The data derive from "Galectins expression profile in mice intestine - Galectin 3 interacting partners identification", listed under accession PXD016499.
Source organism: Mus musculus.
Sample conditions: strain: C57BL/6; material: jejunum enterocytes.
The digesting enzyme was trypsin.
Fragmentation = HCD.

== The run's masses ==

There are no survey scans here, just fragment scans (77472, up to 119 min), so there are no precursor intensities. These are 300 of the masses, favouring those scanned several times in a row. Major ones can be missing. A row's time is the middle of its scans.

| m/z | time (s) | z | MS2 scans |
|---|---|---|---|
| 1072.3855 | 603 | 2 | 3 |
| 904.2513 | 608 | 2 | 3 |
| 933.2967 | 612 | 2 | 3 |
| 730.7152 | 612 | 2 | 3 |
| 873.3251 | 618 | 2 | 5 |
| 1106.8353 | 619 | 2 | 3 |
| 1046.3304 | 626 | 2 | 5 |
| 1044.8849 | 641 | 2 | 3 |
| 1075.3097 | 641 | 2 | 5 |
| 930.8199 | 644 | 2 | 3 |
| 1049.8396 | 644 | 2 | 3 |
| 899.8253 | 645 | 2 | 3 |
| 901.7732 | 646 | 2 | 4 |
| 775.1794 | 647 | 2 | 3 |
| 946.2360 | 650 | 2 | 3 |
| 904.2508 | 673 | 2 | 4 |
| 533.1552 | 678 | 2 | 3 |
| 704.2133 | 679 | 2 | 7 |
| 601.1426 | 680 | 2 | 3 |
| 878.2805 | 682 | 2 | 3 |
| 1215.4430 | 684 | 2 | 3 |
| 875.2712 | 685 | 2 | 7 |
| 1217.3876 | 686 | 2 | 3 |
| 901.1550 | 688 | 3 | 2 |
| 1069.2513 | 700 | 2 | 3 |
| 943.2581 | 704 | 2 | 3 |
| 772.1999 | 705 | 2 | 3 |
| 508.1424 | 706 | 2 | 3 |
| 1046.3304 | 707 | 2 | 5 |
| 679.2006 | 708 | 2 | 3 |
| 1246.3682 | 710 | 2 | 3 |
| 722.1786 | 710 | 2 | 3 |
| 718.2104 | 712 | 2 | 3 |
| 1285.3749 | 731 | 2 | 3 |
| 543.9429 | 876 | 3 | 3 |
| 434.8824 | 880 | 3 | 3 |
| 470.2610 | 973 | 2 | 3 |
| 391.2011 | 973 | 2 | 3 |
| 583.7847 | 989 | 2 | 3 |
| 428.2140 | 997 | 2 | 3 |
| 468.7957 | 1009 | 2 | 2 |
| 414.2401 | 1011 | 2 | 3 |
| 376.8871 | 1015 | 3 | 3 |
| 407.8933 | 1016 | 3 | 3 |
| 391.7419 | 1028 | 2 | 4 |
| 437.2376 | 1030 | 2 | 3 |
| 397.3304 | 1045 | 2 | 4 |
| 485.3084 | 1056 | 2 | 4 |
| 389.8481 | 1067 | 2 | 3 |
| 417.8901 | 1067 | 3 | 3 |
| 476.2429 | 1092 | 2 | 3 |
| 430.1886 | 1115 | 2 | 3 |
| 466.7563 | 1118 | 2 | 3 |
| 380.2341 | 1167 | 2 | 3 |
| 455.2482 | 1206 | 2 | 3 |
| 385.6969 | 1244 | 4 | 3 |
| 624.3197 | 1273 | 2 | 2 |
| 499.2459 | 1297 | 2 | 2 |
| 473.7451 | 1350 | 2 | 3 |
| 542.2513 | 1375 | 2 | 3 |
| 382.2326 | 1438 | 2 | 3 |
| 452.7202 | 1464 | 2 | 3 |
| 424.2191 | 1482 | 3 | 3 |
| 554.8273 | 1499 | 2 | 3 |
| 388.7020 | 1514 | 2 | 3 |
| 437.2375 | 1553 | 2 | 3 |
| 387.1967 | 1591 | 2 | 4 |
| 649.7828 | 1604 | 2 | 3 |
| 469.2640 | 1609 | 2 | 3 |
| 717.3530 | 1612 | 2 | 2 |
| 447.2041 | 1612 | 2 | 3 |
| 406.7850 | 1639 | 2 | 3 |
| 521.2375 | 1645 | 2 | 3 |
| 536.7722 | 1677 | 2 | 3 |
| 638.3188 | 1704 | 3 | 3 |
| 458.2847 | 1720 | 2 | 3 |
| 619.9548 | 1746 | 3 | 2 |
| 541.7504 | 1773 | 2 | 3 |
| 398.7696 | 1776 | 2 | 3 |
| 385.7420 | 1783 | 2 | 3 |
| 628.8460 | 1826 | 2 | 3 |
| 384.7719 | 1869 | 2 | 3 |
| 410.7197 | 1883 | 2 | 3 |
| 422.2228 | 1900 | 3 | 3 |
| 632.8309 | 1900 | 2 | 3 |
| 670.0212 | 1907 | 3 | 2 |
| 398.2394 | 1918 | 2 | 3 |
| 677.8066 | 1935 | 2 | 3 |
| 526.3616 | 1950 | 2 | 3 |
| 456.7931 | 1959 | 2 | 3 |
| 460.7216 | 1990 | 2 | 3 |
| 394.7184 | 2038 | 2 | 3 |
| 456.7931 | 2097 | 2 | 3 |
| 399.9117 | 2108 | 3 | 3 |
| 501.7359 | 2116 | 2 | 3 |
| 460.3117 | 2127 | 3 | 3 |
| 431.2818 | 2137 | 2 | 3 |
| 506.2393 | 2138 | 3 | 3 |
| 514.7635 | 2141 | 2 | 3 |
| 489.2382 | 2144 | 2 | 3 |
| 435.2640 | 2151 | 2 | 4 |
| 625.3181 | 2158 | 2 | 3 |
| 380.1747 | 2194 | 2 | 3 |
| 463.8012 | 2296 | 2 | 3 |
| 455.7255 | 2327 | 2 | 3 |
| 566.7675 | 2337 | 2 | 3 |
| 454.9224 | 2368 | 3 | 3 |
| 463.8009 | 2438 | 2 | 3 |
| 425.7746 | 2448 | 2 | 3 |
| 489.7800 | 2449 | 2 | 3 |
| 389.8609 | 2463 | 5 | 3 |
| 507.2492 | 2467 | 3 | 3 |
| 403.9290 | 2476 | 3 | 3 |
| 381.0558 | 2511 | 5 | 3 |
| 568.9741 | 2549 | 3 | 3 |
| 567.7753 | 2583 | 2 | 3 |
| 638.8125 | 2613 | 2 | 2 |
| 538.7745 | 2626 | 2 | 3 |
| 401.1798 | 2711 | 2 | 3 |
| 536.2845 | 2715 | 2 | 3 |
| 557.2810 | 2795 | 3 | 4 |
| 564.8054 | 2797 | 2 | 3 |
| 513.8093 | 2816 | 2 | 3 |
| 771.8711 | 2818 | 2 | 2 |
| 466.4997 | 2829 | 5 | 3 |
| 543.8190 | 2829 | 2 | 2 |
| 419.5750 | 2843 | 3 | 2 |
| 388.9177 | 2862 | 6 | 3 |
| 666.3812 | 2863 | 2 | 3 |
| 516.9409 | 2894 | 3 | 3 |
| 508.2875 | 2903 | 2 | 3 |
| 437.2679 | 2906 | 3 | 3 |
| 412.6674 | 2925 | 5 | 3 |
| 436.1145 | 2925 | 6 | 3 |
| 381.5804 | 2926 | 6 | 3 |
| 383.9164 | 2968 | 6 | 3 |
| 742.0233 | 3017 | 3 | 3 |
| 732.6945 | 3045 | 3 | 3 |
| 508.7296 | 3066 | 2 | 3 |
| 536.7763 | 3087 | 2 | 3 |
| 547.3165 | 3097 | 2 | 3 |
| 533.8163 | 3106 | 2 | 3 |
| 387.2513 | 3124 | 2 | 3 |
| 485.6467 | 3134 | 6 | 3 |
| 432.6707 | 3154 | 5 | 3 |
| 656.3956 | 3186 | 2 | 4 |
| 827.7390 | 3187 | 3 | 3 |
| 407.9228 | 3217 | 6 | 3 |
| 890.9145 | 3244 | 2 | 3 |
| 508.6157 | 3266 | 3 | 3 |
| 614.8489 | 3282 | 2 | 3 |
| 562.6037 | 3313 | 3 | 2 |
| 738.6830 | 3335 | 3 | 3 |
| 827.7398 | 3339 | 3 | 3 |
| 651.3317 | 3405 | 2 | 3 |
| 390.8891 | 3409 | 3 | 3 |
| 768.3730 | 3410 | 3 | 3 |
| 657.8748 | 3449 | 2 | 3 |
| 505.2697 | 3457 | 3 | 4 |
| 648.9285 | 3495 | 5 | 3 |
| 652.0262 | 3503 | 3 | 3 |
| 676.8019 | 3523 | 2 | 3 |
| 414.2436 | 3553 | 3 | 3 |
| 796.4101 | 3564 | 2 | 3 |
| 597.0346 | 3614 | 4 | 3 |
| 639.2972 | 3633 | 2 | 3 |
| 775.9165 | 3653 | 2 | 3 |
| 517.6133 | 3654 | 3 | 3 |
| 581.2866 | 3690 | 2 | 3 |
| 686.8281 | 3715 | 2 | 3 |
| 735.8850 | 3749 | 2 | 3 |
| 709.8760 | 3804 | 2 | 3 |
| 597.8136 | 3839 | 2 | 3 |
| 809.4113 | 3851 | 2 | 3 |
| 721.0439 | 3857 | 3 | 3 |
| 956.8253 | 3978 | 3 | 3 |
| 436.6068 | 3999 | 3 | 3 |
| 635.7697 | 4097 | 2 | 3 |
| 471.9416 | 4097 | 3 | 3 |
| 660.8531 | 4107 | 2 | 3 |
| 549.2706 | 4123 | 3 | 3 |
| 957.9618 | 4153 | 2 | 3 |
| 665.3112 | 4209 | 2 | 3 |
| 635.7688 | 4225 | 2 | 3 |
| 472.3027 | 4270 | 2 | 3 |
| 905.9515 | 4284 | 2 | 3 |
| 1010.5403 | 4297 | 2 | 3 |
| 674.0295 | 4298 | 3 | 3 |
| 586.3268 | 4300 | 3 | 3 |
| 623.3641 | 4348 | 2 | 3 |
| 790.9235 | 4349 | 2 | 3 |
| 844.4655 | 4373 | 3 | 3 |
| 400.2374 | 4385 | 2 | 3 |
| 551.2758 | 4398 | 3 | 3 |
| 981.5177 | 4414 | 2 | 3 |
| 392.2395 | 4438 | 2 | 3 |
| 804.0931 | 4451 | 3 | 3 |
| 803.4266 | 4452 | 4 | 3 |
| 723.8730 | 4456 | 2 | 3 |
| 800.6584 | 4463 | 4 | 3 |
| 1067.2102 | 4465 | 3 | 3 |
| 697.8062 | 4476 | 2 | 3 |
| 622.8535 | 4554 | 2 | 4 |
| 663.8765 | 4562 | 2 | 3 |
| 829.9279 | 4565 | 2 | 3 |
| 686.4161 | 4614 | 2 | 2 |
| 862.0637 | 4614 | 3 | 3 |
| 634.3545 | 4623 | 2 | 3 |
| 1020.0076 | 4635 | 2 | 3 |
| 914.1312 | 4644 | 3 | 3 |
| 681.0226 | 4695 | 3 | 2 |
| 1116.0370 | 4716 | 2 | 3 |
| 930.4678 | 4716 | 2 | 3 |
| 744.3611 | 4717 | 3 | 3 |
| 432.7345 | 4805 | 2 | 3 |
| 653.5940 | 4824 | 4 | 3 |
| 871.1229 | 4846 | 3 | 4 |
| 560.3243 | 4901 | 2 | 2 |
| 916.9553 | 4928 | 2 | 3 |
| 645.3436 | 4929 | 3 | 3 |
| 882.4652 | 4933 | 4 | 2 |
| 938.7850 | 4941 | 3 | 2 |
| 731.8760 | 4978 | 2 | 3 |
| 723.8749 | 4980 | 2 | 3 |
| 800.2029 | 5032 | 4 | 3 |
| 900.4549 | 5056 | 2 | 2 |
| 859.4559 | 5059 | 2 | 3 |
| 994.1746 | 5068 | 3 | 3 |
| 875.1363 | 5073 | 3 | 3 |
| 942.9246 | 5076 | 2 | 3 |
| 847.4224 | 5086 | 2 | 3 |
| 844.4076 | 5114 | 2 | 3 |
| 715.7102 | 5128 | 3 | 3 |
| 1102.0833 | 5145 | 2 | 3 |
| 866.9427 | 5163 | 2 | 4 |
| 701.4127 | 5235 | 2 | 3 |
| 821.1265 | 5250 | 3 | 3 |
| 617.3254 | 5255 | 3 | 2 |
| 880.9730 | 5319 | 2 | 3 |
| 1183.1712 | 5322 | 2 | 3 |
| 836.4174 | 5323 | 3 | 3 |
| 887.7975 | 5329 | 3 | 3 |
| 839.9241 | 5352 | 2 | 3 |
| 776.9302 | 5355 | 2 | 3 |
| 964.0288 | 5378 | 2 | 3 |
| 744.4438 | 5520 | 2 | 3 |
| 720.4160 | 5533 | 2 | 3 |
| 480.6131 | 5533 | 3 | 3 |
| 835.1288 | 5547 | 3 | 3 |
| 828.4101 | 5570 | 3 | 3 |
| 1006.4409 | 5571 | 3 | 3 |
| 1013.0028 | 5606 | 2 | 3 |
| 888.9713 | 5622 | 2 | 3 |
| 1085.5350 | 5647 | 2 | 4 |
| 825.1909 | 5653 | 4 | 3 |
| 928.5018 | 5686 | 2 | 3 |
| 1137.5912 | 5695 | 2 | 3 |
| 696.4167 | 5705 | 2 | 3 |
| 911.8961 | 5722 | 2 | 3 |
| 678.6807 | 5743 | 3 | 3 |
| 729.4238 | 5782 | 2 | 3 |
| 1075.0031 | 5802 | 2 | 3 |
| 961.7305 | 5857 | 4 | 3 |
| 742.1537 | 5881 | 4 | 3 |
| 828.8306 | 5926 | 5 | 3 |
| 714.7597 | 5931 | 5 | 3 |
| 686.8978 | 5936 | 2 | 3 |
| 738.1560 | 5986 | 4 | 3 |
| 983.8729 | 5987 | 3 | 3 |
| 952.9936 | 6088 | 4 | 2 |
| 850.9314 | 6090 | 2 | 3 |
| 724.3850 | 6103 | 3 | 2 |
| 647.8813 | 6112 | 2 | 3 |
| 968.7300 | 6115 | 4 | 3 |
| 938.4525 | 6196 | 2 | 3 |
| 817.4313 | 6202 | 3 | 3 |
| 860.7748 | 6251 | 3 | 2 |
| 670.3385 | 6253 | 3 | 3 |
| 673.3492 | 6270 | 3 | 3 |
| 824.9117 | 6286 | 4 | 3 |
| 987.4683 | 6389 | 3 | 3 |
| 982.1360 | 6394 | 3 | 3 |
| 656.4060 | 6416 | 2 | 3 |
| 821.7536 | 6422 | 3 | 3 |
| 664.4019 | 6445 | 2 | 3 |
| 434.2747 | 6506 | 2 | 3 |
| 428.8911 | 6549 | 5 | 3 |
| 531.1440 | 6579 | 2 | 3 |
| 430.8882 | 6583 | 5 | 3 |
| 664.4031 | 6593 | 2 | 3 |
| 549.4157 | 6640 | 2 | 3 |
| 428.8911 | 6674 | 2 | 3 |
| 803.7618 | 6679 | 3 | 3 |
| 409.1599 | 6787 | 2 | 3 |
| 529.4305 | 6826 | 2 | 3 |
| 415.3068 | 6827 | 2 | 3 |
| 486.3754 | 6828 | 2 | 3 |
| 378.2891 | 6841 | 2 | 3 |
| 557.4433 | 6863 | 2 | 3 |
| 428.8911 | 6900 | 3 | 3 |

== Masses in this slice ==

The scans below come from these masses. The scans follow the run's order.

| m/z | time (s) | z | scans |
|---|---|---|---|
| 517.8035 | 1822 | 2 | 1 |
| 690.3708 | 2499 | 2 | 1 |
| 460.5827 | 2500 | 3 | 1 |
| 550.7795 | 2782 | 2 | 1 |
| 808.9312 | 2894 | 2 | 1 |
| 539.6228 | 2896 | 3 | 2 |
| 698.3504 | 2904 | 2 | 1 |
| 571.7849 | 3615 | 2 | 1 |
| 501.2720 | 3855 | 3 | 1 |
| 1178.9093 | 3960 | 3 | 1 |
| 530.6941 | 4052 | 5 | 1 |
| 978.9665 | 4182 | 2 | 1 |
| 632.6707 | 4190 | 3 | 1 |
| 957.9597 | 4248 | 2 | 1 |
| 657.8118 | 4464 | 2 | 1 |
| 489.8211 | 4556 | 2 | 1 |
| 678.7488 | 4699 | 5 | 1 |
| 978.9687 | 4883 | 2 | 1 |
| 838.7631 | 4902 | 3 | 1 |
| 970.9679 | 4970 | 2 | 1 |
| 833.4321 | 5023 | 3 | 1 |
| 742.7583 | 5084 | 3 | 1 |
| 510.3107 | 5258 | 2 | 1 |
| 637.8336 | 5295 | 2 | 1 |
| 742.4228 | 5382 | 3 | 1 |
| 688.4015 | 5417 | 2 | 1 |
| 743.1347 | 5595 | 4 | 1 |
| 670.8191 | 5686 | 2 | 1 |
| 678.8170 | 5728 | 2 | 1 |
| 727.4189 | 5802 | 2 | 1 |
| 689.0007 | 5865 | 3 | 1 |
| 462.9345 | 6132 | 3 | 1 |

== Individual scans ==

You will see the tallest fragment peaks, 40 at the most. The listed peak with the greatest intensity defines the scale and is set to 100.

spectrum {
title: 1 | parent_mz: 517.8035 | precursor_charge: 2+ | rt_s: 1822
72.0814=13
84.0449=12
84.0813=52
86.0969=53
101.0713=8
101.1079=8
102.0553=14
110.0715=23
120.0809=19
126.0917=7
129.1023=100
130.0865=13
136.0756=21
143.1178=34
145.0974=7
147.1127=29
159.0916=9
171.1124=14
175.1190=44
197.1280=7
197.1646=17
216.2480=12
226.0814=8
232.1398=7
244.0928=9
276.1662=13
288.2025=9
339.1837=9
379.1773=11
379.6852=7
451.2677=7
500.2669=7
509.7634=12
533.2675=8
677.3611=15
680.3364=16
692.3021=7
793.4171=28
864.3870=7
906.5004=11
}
Marked peaks: 84.0449 imm E-H2O; 84.0813 imm K-NH3; 86.0969 imm L/I; 101.0713 imm Q; 101.1079 a1; 102.0553 imm E; 120.0809 imm F; 175.1190 y1; 276.1662 y2; 533.2675 y4; 680.3364 y5; 793.4171 y6; 906.5004 y7
Match: KILFQETR - firm

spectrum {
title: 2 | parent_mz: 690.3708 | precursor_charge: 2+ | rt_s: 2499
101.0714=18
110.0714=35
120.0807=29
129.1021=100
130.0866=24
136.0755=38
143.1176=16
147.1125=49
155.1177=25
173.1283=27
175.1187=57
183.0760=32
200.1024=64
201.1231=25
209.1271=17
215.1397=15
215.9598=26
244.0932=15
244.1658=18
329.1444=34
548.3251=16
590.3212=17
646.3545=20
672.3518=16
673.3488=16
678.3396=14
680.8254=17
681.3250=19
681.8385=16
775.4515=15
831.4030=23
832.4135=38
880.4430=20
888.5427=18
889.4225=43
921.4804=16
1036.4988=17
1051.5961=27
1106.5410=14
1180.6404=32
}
Marked peaks: 101.0714 imm Q; 129.1021 y1-H2O; 130.0866 y1-NH3; 136.0755 imm Y; 147.1125 y1; 183.0760 b2-NH3; 200.1024 b2; 329.1444 b3; 548.3251 y4; 775.4515 y6; 832.4135 b7; 888.5427 y7; 1051.5961 y8; 1180.6404 y9
Match: AQEYLQVC(cam)LKK - firm

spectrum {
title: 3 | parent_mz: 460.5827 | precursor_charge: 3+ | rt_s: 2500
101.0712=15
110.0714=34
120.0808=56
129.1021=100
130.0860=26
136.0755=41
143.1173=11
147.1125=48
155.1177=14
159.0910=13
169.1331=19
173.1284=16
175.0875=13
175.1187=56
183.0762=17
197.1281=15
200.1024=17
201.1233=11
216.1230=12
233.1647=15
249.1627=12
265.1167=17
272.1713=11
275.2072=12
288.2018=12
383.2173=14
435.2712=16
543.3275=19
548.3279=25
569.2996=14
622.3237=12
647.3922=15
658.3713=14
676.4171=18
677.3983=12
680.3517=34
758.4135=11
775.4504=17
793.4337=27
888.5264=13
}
Same neutral mass as scan 2, at another charge and at about the same time. The peaks in common include that scan's b2, y1, y4, y6 and y7.
Marked peaks: 101.0712 imm Q; 129.1021 y1-H2O; 130.0860 y1-NH3; 136.0755 imm Y; 147.1125 y1; 183.0762 b2-NH3; 200.1024 b2; 275.2072 y2; 548.3279 y4; 647.3922 y5; 758.4135 y6-NH3; 775.4504 y6; 888.5264 y7
Match: AQEYLQVC(cam)LKK - firm

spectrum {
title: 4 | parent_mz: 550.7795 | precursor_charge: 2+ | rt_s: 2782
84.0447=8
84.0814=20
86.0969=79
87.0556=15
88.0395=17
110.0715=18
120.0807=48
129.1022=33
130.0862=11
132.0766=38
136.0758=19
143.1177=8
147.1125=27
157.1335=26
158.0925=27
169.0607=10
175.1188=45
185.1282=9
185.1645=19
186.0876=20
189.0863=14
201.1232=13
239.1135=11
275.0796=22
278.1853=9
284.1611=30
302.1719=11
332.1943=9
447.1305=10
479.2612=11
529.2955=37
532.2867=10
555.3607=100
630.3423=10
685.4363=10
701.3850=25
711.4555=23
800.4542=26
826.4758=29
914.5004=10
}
Marked peaks: 86.0969 imm L/I; 87.0556 a1; 88.0395 imm D; 158.0925 y1-NH3; 175.1188 y1; 275.0796 b2; 278.1853 y5^2; 447.1305 b4; 555.3607 y5; 711.4555 y7; 826.4758 y8
Match: NC(cam)DGVPALVR - firm
Further peaks fit a co-eluting peptide: TSLVATPGIDK (2+), giving 147.1125 y1; 189.0863 b2; 302.1719 b3; 529.2955 y5; 630.3423 y6; 701.3850 y7; 800.4542 y8

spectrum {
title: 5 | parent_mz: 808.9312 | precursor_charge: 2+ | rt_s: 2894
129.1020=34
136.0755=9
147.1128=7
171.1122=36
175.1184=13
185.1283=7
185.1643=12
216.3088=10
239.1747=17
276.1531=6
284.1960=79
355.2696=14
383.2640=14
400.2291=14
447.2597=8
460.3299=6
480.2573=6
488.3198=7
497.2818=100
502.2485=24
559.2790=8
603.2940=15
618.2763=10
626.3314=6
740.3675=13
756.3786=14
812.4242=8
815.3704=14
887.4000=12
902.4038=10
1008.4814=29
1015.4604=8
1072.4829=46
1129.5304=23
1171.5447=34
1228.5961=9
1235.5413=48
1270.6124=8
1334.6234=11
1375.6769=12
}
Marked peaks: 129.1020 y1-H2O; 147.1128 y1; 276.1531 y2; 488.3198 b4; 502.2485 y4; 603.2940 y5; 815.3704 y7; 902.4038 y8; 1129.5304 y11; 1228.5961 y12; 1375.6769 y13
Match: KIFVGGLSPDTPEEK - firm
Further peaks fit a co-eluting peptide: VALVYGQM(ox)NEPPGAR (2+), giving 171.1122 b2; 175.1184 y1; 284.1960 b3; 383.2640 b4; 400.2291 y4; 497.2818 y5; 740.3675 y7; 887.4000 y8; 1015.4604 y9; 1072.4829 y10; 1235.5413 y11

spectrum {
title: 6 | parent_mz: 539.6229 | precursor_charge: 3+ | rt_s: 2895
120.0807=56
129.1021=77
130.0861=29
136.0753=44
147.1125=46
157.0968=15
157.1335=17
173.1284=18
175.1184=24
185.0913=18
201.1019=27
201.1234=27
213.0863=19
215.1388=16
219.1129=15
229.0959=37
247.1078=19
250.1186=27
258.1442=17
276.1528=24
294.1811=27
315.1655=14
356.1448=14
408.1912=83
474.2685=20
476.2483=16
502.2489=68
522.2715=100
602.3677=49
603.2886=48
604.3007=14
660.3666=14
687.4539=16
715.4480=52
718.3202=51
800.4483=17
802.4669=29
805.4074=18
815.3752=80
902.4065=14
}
Same neutral mass as scan 5, at another charge and at about the same time. The peaks in common include scan 5's y1, y2, y4, y5, y7 and y8.
Marked peaks: 120.0807 imm F; 129.1021 y1-H2O; 130.0861 y1-NH3; 147.1125 y1; 157.0968 VG internal; 173.1284 LS-CO internal; 185.0913 SP internal; 201.1234 LS internal; 213.0863 PD internal; 258.1442 y2-H2O; 276.1528 y2; 315.1655 GGLS internal; 356.1448 PEE internal; 408.1912 y7^2; 502.2489 y4; 602.3677 b6; 603.2886 y5; 687.4539 a7; 715.4480 b7; 718.3202 y6; 815.3752 y7; 902.4065 y8
Match: KIFVGGLSPDTPEEK - firm

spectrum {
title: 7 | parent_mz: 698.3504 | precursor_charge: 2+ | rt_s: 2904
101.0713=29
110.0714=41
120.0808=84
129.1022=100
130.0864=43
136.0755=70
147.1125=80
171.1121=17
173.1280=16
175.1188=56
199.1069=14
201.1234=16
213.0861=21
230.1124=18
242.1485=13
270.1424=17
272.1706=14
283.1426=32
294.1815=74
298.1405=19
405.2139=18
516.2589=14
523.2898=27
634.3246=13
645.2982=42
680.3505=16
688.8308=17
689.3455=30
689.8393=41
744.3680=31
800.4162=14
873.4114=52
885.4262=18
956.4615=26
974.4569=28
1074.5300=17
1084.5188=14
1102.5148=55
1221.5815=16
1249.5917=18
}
Marked peaks: 101.0713 imm Q; 120.0808 imm F; 129.1022 y1-H2O; 130.0864 y1-NH3; 147.1125 y1; 230.1124 TQ internal; 294.1815 y2; 405.2139 y3-NH3; 516.2589 b4; 523.2898 y4; 634.3246 y5-H2O; 645.2982 b5; 689.3455 precursor-H2O^2; 689.8393 precursor-NH3^2; 744.3680 b6; 873.4114 b7; 956.4615 b8-H2O; 974.4569 b8; 1084.5188 b9-H2O; 1102.5148 b9; 1221.5815 y10-H2O; 1249.5917 b10
Match: RDMIEVETQFK - firm

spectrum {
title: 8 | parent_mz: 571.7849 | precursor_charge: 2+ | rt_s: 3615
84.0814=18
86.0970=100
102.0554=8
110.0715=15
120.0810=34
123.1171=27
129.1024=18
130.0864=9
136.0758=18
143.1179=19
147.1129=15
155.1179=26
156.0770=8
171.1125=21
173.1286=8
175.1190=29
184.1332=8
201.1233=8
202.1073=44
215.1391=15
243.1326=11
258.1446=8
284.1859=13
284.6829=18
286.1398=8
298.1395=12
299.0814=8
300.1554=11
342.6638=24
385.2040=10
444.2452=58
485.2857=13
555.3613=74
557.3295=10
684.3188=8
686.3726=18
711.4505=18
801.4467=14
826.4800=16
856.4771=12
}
Marked peaks: 86.0970 imm L/I; 175.1190 y1; 299.0814 b2-H2O; 555.3613 y5; 711.4505 y7; 826.4800 y8
Match: (ac)-NC(cam)DGVPALVR - tentative

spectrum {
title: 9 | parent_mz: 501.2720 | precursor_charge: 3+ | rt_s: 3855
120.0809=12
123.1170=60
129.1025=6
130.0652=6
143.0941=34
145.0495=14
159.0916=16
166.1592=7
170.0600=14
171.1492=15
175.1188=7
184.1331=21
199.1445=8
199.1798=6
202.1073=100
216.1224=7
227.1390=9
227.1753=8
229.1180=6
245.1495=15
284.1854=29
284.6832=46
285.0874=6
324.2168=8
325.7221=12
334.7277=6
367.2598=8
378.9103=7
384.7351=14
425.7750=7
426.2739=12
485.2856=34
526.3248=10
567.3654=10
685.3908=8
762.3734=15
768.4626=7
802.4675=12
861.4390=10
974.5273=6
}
Marked peaks: 159.0916 imm W; 175.1188 y1; 762.3734 y6; 861.4390 y7; 974.5273 y8
Match: WDILLVSDEKQR - good

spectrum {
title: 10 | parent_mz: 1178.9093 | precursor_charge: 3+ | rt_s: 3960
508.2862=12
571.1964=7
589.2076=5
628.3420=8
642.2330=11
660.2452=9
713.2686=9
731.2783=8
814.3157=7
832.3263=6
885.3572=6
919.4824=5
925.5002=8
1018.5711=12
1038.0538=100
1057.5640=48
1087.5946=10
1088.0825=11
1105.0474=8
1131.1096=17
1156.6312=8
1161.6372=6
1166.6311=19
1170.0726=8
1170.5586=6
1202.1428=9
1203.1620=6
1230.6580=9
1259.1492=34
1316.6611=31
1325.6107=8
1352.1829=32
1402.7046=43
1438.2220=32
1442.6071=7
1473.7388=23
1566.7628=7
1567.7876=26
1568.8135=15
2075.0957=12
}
Marked peaks: 508.2862 PGAGPK internal; 571.1964 b6-H2O; 589.2076 b6; 642.2330 b7-H2O; 660.2452 b7; 713.2686 b8-H2O; 731.2783 b8; 814.3157 b9-H2O; 832.3263 b9; 885.3572 b10-H2O; 925.5002 y17^2; 1038.0538 y20^2; 1057.5640 y10; 1087.5946 y21^2; 1131.1096 y22^2; 1156.6312 y11; 1166.6311 y23^2; 1202.1428 y24^2; 1230.6580 y25^2; 1259.1492 y26^2; 1316.6611 y27^2; 1352.1829 y28^2; 1402.7046 y29^2; 1438.2220 y30^2; 1442.6071 b17-H2O; 1473.7388 y31^2; 1566.7628 y33^2; 2075.0957 y20
Match: SEGEGEAATADGGAASVPGAGPKPWQVPASASEVQIR - good

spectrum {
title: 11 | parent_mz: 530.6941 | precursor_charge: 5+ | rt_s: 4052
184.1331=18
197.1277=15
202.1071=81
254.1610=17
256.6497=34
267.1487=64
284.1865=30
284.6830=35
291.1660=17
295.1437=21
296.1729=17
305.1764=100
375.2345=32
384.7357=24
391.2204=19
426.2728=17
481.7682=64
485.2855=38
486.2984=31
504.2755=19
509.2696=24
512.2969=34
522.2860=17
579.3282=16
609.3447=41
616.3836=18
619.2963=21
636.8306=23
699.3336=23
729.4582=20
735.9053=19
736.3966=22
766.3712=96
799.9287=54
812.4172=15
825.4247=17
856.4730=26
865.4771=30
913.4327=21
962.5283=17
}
Marked peaks: 254.1610 b2; 256.6497 y4^2; 296.1729 y5-H2O^2; 305.1764 y5^2; 375.2345 y3; 391.2204 b3; 512.2969 y4; 609.3447 y5; 735.9053 b12^2; 799.9287 b13^2; 825.4247 y7; 856.4730 b14^2
Match: RPHFLQLQAHLEQLLTDPHSLR - good

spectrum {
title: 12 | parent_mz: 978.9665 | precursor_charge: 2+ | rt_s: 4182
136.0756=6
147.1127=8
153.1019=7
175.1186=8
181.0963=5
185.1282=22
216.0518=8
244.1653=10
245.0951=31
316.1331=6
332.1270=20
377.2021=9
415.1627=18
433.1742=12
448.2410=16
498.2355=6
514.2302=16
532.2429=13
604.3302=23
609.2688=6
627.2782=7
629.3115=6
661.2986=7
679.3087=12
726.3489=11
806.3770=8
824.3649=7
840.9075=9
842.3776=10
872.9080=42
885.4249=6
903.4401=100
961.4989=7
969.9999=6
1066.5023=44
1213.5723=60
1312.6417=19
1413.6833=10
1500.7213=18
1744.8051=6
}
Marked peaks: 136.0756 imm Y; 147.1127 y1; 185.1282 a2; 245.0951 PM(ox) internal; 332.1270 PM(ox)S internal; 377.2021 y3; 433.1742 PM(ox)ST internal; 448.2410 y4; 532.2429 PM(ox)STV internal; 604.3302 y6; 627.2782 b6-H2O; 679.3087 PM(ox)STVF internal; 726.3489 b7-H2O; 840.9075 y16-CH4SO^2; 872.9080 y16^2; 885.4249 y9-H2O; 903.4401 y9; 1066.5023 y10; 1213.5723 y11; 1312.6417 y12; 1413.6833 y13; 1500.7213 y14; 1744.8051 y16
Match: (+26)-SVPM(ox)STVFYPSDGVATEK - fair; or (+26)-SVP(ox)MSTVFYPSDGVATEK - speculative
Same sequence; the site is what is uncertain.

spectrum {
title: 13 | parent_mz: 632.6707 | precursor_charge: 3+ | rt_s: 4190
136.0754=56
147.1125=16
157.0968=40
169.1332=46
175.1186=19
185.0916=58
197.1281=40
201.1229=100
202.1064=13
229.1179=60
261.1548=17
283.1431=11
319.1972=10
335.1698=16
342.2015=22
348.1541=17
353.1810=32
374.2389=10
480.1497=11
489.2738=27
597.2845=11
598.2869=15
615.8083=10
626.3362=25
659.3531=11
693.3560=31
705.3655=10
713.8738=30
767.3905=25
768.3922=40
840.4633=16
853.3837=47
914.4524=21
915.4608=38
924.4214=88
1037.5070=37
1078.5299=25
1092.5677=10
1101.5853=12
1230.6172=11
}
Marked peaks: 175.1186 y1; 201.1229 b2; 705.3655 b13-NH3^2; 713.8738 b13^2; 1078.5299 y10
Match: LSFRARSTGQPQPGTHR - good

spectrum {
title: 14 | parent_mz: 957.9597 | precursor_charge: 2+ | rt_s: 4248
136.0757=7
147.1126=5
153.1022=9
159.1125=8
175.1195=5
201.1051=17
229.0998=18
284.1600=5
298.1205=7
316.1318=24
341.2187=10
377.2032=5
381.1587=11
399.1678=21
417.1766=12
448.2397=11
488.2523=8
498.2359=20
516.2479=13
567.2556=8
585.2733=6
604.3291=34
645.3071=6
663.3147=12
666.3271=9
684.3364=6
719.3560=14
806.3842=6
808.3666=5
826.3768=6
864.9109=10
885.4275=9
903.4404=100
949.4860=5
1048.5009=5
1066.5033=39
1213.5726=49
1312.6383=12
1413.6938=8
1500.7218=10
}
Marked peaks: 136.0757 imm Y; 147.1126 y1; 159.1125 a2; 201.1051 PM-CO internal; 229.0998 PM internal; 284.1600 b3; 298.1205 PMS-H2O internal; 316.1318 PMS internal; 377.2032 y3; 417.1766 PMST internal; 448.2397 y4; 516.2479 PMSTV internal; 585.2733 b6-H2O; 604.3291 y6; 663.3147 PMSTVF internal; 684.3364 b7-H2O; 719.3560 y7; 806.3842 y8; 864.9109 y16^2; 885.4275 y9-H2O; 903.4404 y9; 1048.5009 y10-H2O; 1066.5033 y10; 1213.5726 y11; 1312.6383 y12; 1413.6938 y13; 1500.7218 y14
Match: SVPMSTVFYPSDGVATEK - firm

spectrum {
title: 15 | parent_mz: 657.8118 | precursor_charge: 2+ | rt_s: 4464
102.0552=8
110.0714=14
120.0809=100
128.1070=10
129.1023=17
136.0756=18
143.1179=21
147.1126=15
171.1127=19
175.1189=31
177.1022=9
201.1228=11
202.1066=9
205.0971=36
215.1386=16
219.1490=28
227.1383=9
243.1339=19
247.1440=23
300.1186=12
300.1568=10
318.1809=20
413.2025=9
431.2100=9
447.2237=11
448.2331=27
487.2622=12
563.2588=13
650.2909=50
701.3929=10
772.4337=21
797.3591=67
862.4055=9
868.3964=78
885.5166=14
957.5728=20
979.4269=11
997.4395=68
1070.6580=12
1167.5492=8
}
Marked peaks: 102.0552 imm E; 120.0809 imm F; 143.1179 GI-CO internal; 171.1127 GI internal; 175.1189 y1; 177.1022 a2; 205.0971 b2; 215.1386 IE-CO internal; 243.1339 IE internal; 300.1568 GIE internal; 318.1809 b3; 431.2100 y3-NH3; 447.2237 b4; 448.2331 y3; 563.2588 y4; 650.2909 y5; 797.3591 y6; 868.3964 y7; 979.4269 y8-H2O; 997.4395 y8; 1167.5492 y10
Match: FGIEAFSDC(cam)LR - firm

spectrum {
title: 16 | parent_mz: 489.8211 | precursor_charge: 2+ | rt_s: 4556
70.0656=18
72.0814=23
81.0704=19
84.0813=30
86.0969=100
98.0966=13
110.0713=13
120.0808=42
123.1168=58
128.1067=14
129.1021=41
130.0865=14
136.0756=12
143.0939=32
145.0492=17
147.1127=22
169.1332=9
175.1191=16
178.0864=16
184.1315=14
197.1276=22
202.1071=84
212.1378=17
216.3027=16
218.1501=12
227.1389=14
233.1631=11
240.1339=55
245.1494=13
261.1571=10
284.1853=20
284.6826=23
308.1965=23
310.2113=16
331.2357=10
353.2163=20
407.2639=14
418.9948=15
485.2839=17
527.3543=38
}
Marked peaks: 70.0656 imm P; 72.0814 imm V; 84.0813 imm K-NH3; 86.0969 imm L/I; 98.0966 a1; 129.1021 y1-H2O; 130.0865 y1-NH3; 147.1127 y1; 212.1378 a2; 218.1501 y2; 240.1339 b2; 310.2113 IVP internal; 331.2357 y3; 353.2163 b3; 527.3543 y5
Match: (+26)-VNIVPVIAK - good

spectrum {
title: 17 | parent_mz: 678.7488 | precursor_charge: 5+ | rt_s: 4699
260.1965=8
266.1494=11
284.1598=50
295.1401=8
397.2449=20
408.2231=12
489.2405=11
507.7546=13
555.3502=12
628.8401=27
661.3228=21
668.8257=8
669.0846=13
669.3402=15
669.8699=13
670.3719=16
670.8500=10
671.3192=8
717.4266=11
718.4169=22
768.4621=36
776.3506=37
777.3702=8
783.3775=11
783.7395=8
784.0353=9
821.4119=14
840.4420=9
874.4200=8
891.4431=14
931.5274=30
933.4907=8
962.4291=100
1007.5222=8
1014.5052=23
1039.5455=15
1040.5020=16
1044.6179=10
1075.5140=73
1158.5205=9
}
Marked peaks: 260.1965 y2; 555.3502 b5; 718.4169 b6; 783.3775 y19^3; 840.4420 y14^2; 891.4431 y22^3; 933.4907 y15^2
Match: VKDIVYPNIEESHWLSSLESTHWLEHIK - tentative

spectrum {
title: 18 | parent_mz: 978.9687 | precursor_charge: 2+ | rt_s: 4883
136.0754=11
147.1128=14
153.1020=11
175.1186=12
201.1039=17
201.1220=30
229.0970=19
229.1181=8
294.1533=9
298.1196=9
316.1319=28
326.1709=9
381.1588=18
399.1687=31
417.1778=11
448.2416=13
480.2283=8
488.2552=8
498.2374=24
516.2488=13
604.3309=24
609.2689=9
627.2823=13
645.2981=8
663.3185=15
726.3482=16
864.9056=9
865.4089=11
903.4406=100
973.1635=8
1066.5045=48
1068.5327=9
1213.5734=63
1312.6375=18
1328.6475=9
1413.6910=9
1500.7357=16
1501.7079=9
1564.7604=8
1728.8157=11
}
Relative to scan 14, this peptide measures about 42.02 Da heavier. Recurring here: scan 14's y4, y6, y9, y10, y11, y12, y13 and y16^2. Moved by the same mass: that scan's b3 to 326.1709.
Marked peaks: 136.0754 imm Y; 147.1128 y1; 201.1220 a2; 229.1181 b2; 298.1196 PMS-H2O internal; 316.1319 PMS internal; 326.1709 b3; 417.1778 PMST internal; 448.2416 y4; 516.2488 PMSTV internal; 604.3309 y6; 627.2823 b6-H2O; 663.3185 PMSTVF internal; 726.3482 b7-H2O; 864.9056 y16^2; 865.4089 y16^2+i; 903.4406 y9; 1066.5045 y10; 1213.5734 y11; 1312.6375 y12; 1413.6910 y13; 1728.8157 y16
Match: (ac)-SVPMSTVFYPSDGVATEK - fair

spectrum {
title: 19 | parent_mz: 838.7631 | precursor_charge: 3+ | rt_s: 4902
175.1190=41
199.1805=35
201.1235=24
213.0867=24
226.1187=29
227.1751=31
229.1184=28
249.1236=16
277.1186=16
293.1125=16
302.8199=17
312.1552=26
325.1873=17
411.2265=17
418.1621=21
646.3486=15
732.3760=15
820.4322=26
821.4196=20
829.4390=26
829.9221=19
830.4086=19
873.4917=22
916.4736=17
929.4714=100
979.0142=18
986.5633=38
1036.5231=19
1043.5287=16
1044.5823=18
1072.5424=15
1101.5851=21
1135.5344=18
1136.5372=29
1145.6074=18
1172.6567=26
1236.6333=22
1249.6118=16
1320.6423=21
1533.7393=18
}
Marked peaks: 175.1190 y1; 213.0867 b2-H2O; 312.1552 b3-H2O; 325.1873 VPQ internal; 411.2265 b4-H2O; 646.3486 y5; 873.4917 y8; 929.4714 y16^2; 979.0142 y17^2; 986.5633 y9; 1043.5287 y18^2; 1101.5851 y10; 1533.7393 y13
Match: ETVVEVPQVTW(ox)EDIGGLEDVKR - speculative

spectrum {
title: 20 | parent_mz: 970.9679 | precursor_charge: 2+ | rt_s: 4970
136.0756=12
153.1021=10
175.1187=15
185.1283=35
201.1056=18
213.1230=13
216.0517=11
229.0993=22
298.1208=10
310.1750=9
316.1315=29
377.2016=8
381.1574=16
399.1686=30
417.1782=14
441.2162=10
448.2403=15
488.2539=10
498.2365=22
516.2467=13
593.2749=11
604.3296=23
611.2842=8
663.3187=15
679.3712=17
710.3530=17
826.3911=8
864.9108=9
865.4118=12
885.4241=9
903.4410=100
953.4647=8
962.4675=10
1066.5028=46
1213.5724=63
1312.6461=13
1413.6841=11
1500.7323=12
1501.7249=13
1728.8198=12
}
Against scan 14, the neutral mass is about 26.02 Da heavier. Recurring here: that scan's y6, y9, y10, y11, y12, y13, y14 and y16^2. Shifted by that mass: that scan's b3 to 310.1750.
Marked peaks: 136.0756 imm Y; 185.1283 a2; 201.1056 PM-CO internal; 213.1230 b2; 229.0993 PM internal; 298.1208 PMS-H2O internal; 310.1750 b3; 316.1315 PMS internal; 377.2016 y3; 417.1782 PMST internal; 441.2162 b4; 448.2403 y4; 516.2467 PMSTV internal; 604.3296 y6; 611.2842 b6-H2O; 663.3187 PMSTVF internal; 710.3530 b7-H2O; 864.9108 y16^2; 865.4118 y16^2+i; 885.4241 y9-H2O; 903.4410 y9; 1066.5028 y10; 1213.5724 y11; 1312.6461 y12; 1413.6841 y13; 1500.7323 y14; 1501.7249 y14+i; 1728.8198 y16
Match: (+26)-SVPMSTVFYPSDGVATEK - good

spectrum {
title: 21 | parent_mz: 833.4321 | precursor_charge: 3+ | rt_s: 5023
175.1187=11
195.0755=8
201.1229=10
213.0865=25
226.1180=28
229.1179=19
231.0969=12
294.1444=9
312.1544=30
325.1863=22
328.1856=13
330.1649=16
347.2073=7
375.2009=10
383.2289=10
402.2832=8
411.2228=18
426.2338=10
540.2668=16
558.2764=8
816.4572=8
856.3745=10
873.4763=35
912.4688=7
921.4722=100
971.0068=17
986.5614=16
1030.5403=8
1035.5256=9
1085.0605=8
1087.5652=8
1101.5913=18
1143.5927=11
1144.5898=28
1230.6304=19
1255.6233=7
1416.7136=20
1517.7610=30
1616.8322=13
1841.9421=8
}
Marked peaks: 175.1187 y1; 201.1229 TV internal; 213.0865 b2-H2O; 226.1180 PQ internal; 229.1179 VE internal; 231.0969 b2; 312.1544 b3-H2O; 325.1863 VPQ internal; 328.1856 VVE internal; 330.1649 b3; 402.2832 y3; 411.2228 b4-H2O; 426.2338 PQVT internal; 540.2668 b5-H2O; 558.2764 b5; 816.4572 y7; 873.4763 y8; 912.4688 y16-H2O^2; 921.4722 y16^2; 971.0068 y17^2; 986.5614 y9; 1035.5256 y18^2; 1085.0605 y19^2; 1101.5913 y10; 1230.6304 y11; 1416.7136 y12; 1517.7610 y13; 1616.8322 y14; 1841.9421 y16
Match: ETVVEVPQVTWEDIGGLEDVKR - firm

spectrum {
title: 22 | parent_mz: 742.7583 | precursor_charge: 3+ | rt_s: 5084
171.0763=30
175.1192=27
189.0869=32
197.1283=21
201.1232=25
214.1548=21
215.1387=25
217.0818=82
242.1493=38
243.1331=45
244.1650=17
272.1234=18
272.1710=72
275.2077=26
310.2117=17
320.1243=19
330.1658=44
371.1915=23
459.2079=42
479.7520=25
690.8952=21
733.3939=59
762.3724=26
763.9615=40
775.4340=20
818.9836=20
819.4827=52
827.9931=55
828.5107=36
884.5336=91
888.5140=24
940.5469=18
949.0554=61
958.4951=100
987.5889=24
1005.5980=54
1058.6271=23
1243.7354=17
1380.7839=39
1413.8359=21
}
Marked peaks: 189.0869 a2; 214.1548 IQ-CO internal; 215.1387 LE-CO internal; 217.0818 b2; 242.1493 IQ internal; 243.1331 LE internal; 275.2077 y2; 330.1658 b3; 371.1915 EIQ internal; 459.2079 b4; 763.9615 y13^2; 818.9836 y14-H2O^2; 819.4827 y14-NH3^2; 827.9931 y14^2; 884.5336 y15^2; 940.5469 y16-NH3^2; 949.0554 y16^2; 1005.5980 y17^2; 1413.8359 y12
Match: TDLEIQIEELNKDLALLKK - good
Further peaks fit a co-eluting peptide: DGVINM(ox)SIPIVLPVSADDKAR (3+), giving 175.1192 y1; 272.1234 b3; 762.3724 y7; 958.4951 y9; 1380.7839 y13

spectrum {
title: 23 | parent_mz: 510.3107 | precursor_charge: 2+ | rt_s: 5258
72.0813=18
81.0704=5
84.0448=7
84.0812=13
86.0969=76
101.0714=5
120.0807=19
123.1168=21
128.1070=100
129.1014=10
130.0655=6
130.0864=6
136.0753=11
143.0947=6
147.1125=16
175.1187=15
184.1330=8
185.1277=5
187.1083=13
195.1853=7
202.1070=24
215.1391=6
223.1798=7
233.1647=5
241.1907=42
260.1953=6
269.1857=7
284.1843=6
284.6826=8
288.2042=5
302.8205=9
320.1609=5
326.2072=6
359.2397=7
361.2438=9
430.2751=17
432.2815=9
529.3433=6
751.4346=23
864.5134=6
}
Marked peaks: 72.0813 imm V; 84.0812 imm K-NH3; 86.0969 imm L/I; 128.1070 a1; 129.1014 y1-H2O; 130.0864 y1-NH3; 136.0753 imm Y; 147.1125 y1; 215.1391 TL internal; 241.1907 a2; 260.1953 y2; 269.1857 b2; 320.1609 GYV internal; 326.2072 b3; 361.2438 y3; 432.2815 y4; 751.4346 y7; 864.5134 y8
Match: (ac)-LLGYVATLK - good

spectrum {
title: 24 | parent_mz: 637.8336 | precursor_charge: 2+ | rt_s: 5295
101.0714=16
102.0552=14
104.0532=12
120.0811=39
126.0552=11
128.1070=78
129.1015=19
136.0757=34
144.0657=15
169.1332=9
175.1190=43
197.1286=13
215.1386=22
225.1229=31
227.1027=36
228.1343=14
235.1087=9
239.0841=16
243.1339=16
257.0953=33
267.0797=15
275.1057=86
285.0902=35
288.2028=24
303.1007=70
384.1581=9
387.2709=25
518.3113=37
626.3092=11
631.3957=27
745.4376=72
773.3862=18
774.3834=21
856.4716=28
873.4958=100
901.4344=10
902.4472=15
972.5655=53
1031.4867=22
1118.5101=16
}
Marked peaks: 101.0714 imm Q; 102.0552 imm E; 104.0532 imm M; 144.0657 a1; 175.1190 y1; 228.1343 VQ internal; 275.1057 a2; 285.0902 b2-H2O; 288.2028 y2; 303.1007 b2; 384.1581 b3-H2O; 387.2709 y3; 518.3113 y4; 631.3957 y5; 745.4376 y6; 856.4716 y7-NH3; 873.4958 y7; 972.5655 y8
Match: (ac)-EMVQNLMVLR - fair

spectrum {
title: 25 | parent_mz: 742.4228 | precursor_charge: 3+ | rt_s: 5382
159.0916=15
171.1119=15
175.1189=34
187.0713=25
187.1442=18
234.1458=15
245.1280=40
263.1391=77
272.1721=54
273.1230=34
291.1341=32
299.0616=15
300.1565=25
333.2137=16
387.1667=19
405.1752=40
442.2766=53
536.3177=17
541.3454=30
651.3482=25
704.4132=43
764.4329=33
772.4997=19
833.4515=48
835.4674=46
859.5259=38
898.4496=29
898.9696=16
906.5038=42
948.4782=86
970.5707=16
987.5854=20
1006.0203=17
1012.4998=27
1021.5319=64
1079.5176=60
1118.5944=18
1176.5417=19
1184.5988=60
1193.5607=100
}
Marked peaks: 171.1119 b2; 234.1458 y2; 333.2137 y3; 772.4997 y8; 859.5259 y9; 970.5707 y10-NH3; 987.5854 y10; 1012.4998 b11
Match: AVGIQGNLSGDLLQSGGLLVVSK - good

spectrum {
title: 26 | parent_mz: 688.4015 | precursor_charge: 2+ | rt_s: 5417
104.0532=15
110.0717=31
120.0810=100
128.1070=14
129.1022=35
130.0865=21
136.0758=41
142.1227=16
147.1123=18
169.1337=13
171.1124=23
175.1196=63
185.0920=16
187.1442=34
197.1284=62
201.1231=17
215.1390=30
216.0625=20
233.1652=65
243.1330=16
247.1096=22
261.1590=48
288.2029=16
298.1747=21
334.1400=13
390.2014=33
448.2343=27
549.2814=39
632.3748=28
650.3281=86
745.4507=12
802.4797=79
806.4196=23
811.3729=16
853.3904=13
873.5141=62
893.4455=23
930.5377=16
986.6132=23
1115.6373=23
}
Marked peaks: 120.0810 imm F; 171.1124 GL internal; 175.1196 y1; 201.1231 LS internal; 215.1390 LE-CO internal; 233.1652 a2; 243.1330 LE internal; 261.1590 b2; 390.2014 b3; 632.3748 y6; 745.4507 y7; 802.4797 y8; 873.5141 y9; 986.6132 y10; 1115.6373 y11
Match: FLELAGLSSLVAR - firm

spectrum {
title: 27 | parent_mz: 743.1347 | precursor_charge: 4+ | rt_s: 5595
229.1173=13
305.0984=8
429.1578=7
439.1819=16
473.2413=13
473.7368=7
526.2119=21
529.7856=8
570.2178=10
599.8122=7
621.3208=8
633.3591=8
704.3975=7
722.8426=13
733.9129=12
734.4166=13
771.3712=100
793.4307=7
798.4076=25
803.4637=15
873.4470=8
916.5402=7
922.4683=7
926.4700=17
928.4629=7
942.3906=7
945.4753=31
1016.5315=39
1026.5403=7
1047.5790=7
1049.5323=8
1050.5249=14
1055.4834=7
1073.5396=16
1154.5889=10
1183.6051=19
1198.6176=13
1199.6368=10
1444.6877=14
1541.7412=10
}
Marked peaks: 429.1578 PDTD internal; 473.2413 b8^2; 526.2119 PPDTD internal; 529.7856 b9^2; 599.8122 b11-H2O^2; 722.8426 y12^2; 771.3712 y13^2; 798.4076 b7; 928.4629 b8-NH3; 945.4753 b8; 1016.5315 y8; 1198.6176 b11-H2O; 1444.6877 y12; 1541.7412 y13
Match: LRDADVQFLASVLPPDTDPAFFEHLR - tentative

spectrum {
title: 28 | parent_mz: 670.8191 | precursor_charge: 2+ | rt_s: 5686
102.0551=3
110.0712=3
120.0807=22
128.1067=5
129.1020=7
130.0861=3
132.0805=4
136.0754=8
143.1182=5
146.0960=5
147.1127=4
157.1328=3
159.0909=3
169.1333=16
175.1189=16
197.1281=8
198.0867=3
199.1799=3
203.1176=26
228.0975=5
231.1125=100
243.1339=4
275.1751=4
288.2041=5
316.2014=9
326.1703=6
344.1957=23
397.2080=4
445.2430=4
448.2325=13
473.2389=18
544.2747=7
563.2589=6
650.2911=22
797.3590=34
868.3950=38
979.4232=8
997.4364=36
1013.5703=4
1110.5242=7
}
Compared with scan 15, this peptide measures about 26.01 Da heavier. Recurring here: that scan's y1, y3, y4, y5, y6, y7 and y8. Shifted by that mass: that scan's b2 to 231.1125, b3 to 344.1957, b4 to 473.2389.
Marked peaks: 102.0551 imm E; 120.0807 imm F; 146.0960 a1; 175.1189 y1; 203.1176 a2; 231.1125 b2; 243.1339 IE internal; 288.2041 y2; 316.2014 a3; 344.1957 b3; 445.2430 a4; 448.2325 y3; 473.2389 b4; 544.2747 b5; 563.2589 y4; 650.2911 y5; 797.3590 y6; 868.3950 y7; 979.4232 y8-H2O; 997.4364 y8; 1110.5242 y9
Match: (+26)-FGIEAFSDC(cam)LR - good

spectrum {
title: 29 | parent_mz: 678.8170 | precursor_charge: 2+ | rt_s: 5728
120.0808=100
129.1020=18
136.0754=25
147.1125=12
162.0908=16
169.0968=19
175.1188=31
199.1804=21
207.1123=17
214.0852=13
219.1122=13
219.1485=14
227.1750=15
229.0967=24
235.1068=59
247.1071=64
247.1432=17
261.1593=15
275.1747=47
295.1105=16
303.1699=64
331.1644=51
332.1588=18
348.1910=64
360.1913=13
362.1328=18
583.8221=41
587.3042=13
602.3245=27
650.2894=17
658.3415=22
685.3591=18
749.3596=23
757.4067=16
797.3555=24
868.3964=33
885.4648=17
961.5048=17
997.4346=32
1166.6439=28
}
Relative to scan 15, this peptide measures about 42.01 Da heavier. The peaks in common include scan 15's y1, y5, y6, y7 and y8. Shifted by that mass: scan 15's b2 to 247.1071, b3 to 360.1913.
Marked peaks: 120.0808 imm F; 162.0908 a1; 175.1188 y1; 219.1122 a2; 229.0967 b2-H2O; 247.1071 b2; 360.1913 b3; 650.2894 y5; 797.3555 y6; 868.3964 y7; 997.4346 y8
Match: (ac)-FGIEAFSDC(cam)LR - good

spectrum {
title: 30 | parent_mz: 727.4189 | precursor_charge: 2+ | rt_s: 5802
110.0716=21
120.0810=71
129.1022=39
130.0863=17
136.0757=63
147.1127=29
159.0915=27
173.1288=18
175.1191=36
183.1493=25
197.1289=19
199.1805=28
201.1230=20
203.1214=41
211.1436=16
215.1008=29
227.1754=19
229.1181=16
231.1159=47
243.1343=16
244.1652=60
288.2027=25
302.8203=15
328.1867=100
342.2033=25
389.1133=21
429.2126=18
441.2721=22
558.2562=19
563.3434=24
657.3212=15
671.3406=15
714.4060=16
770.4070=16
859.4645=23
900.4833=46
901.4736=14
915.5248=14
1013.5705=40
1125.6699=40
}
Marked peaks: 129.1022 y1-H2O; 130.0863 y1-NH3; 147.1127 y1; 159.0915 imm W; 215.1008 b2; 244.1652 y2; 328.1867 b3; 342.2033 DLI internal; 429.2126 IWE internal; 441.2721 b4; 558.2562 WEIE internal; 714.4060 y6; 900.4833 y7; 1013.5705 y8
Match: VDLIIWEIEVPK - firm

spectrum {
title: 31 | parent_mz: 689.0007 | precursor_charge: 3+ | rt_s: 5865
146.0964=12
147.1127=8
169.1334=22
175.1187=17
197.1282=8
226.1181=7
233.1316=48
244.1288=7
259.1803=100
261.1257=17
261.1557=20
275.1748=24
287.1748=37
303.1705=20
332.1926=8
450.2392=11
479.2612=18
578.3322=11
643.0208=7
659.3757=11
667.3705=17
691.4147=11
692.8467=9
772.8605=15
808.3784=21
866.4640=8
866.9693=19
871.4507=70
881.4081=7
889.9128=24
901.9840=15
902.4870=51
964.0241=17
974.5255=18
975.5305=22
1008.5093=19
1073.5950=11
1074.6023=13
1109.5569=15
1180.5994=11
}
Marked peaks: 146.0964 a1; 175.1187 y1; 259.1803 a2; 287.1748 b2; 450.2392 b3; 659.3757 y5; 692.8467 y12^2; 772.8605 y13^2; 808.3784 y14^2; 871.4507 y7; 889.9128 y15^2; 1008.5093 y8; 1109.5569 y9; 1180.5994 y10
Match: (+26)-FLYAC(cam)GFATHPDEELLR - fair

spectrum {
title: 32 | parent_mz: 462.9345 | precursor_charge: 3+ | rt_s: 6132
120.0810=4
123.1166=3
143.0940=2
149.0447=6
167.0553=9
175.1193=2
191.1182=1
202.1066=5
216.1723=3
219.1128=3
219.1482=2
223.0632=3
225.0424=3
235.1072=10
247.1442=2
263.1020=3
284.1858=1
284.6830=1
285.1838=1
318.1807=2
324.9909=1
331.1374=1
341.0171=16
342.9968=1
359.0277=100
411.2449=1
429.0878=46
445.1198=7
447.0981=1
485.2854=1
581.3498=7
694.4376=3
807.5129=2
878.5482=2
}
Marked peaks: 120.0810 imm F; 175.1193 y1; 235.1072 a2; 263.1020 b2; 411.2449 y3; 581.3498 y5; 694.4376 y6; 807.5129 y7; 878.5482 y8
Match: DFVFALLGLVHR - good

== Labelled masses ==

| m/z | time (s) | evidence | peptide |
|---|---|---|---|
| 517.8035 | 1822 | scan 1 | KILFQETR |
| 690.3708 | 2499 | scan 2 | AQEYLQVC(cam)LKK |
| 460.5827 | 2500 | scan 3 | AQEYLQVC(cam)LKK |
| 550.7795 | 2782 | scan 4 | NC(cam)DGVPALVR |
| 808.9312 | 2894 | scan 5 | KIFVGGLSPDTPEEK |
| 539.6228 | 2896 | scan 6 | KIFVGGLSPDTPEEK |
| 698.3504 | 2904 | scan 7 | RDMIEVETQFK |
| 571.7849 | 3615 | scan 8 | (ac)-NC(cam)DGVPALVR (only a guess) |
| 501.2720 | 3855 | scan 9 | WDILLVSDEKQR |
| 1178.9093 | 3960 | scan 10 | SEGEGEAATADGGAASVPGAGPKPWQVPASASEVQIR |
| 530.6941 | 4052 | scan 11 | RPHFLQLQAHLEQLLTDPHSLR |
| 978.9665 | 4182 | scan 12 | (+26)-SVPM(ox)STVFYPSDGVATEK (uncertain) |
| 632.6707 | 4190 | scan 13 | LSFRARSTGQPQPGTHR |
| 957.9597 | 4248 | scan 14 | SVPMSTVFYPSDGVATEK |
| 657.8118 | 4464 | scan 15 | FGIEAFSDC(cam)LR |
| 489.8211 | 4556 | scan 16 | (+26)-VNIVPVIAK |
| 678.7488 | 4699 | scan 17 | VKDIVYPNIEESHWLSSLESTHWLEHIK (uncertain) |
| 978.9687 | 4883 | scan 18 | (ac)-SVPMSTVFYPSDGVATEK (uncertain) |
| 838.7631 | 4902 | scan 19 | ETVVEVPQVTW(ox)EDIGGLEDVKR (only a guess) |
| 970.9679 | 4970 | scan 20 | (+26)-SVPMSTVFYPSDGVATEK |
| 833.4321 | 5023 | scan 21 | ETVVEVPQVTWEDIGGLEDVKR |
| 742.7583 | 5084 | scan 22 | TDLEIQIEELNKDLALLKK |
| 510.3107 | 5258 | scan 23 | (ac)-LLGYVATLK |
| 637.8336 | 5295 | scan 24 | (ac)-EMVQNLMVLR (uncertain) |
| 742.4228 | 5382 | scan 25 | AVGIQGNLSGDLLQSGGLLVVSK |
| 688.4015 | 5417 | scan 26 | FLELAGLSSLVAR |
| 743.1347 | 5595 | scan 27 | LRDADVQFLASVLPPDTDPAFFEHLR (uncertain) |
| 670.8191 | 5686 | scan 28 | (+26)-FGIEAFSDC(cam)LR |
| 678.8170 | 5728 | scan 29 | (ac)-FGIEAFSDC(cam)LR |
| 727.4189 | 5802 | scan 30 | VDLIIWEIEVPK |
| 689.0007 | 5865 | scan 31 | (+26)-FLYAC(cam)GFATHPDEELLR (uncertain) |
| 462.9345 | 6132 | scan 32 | DFVFALLGLVHR |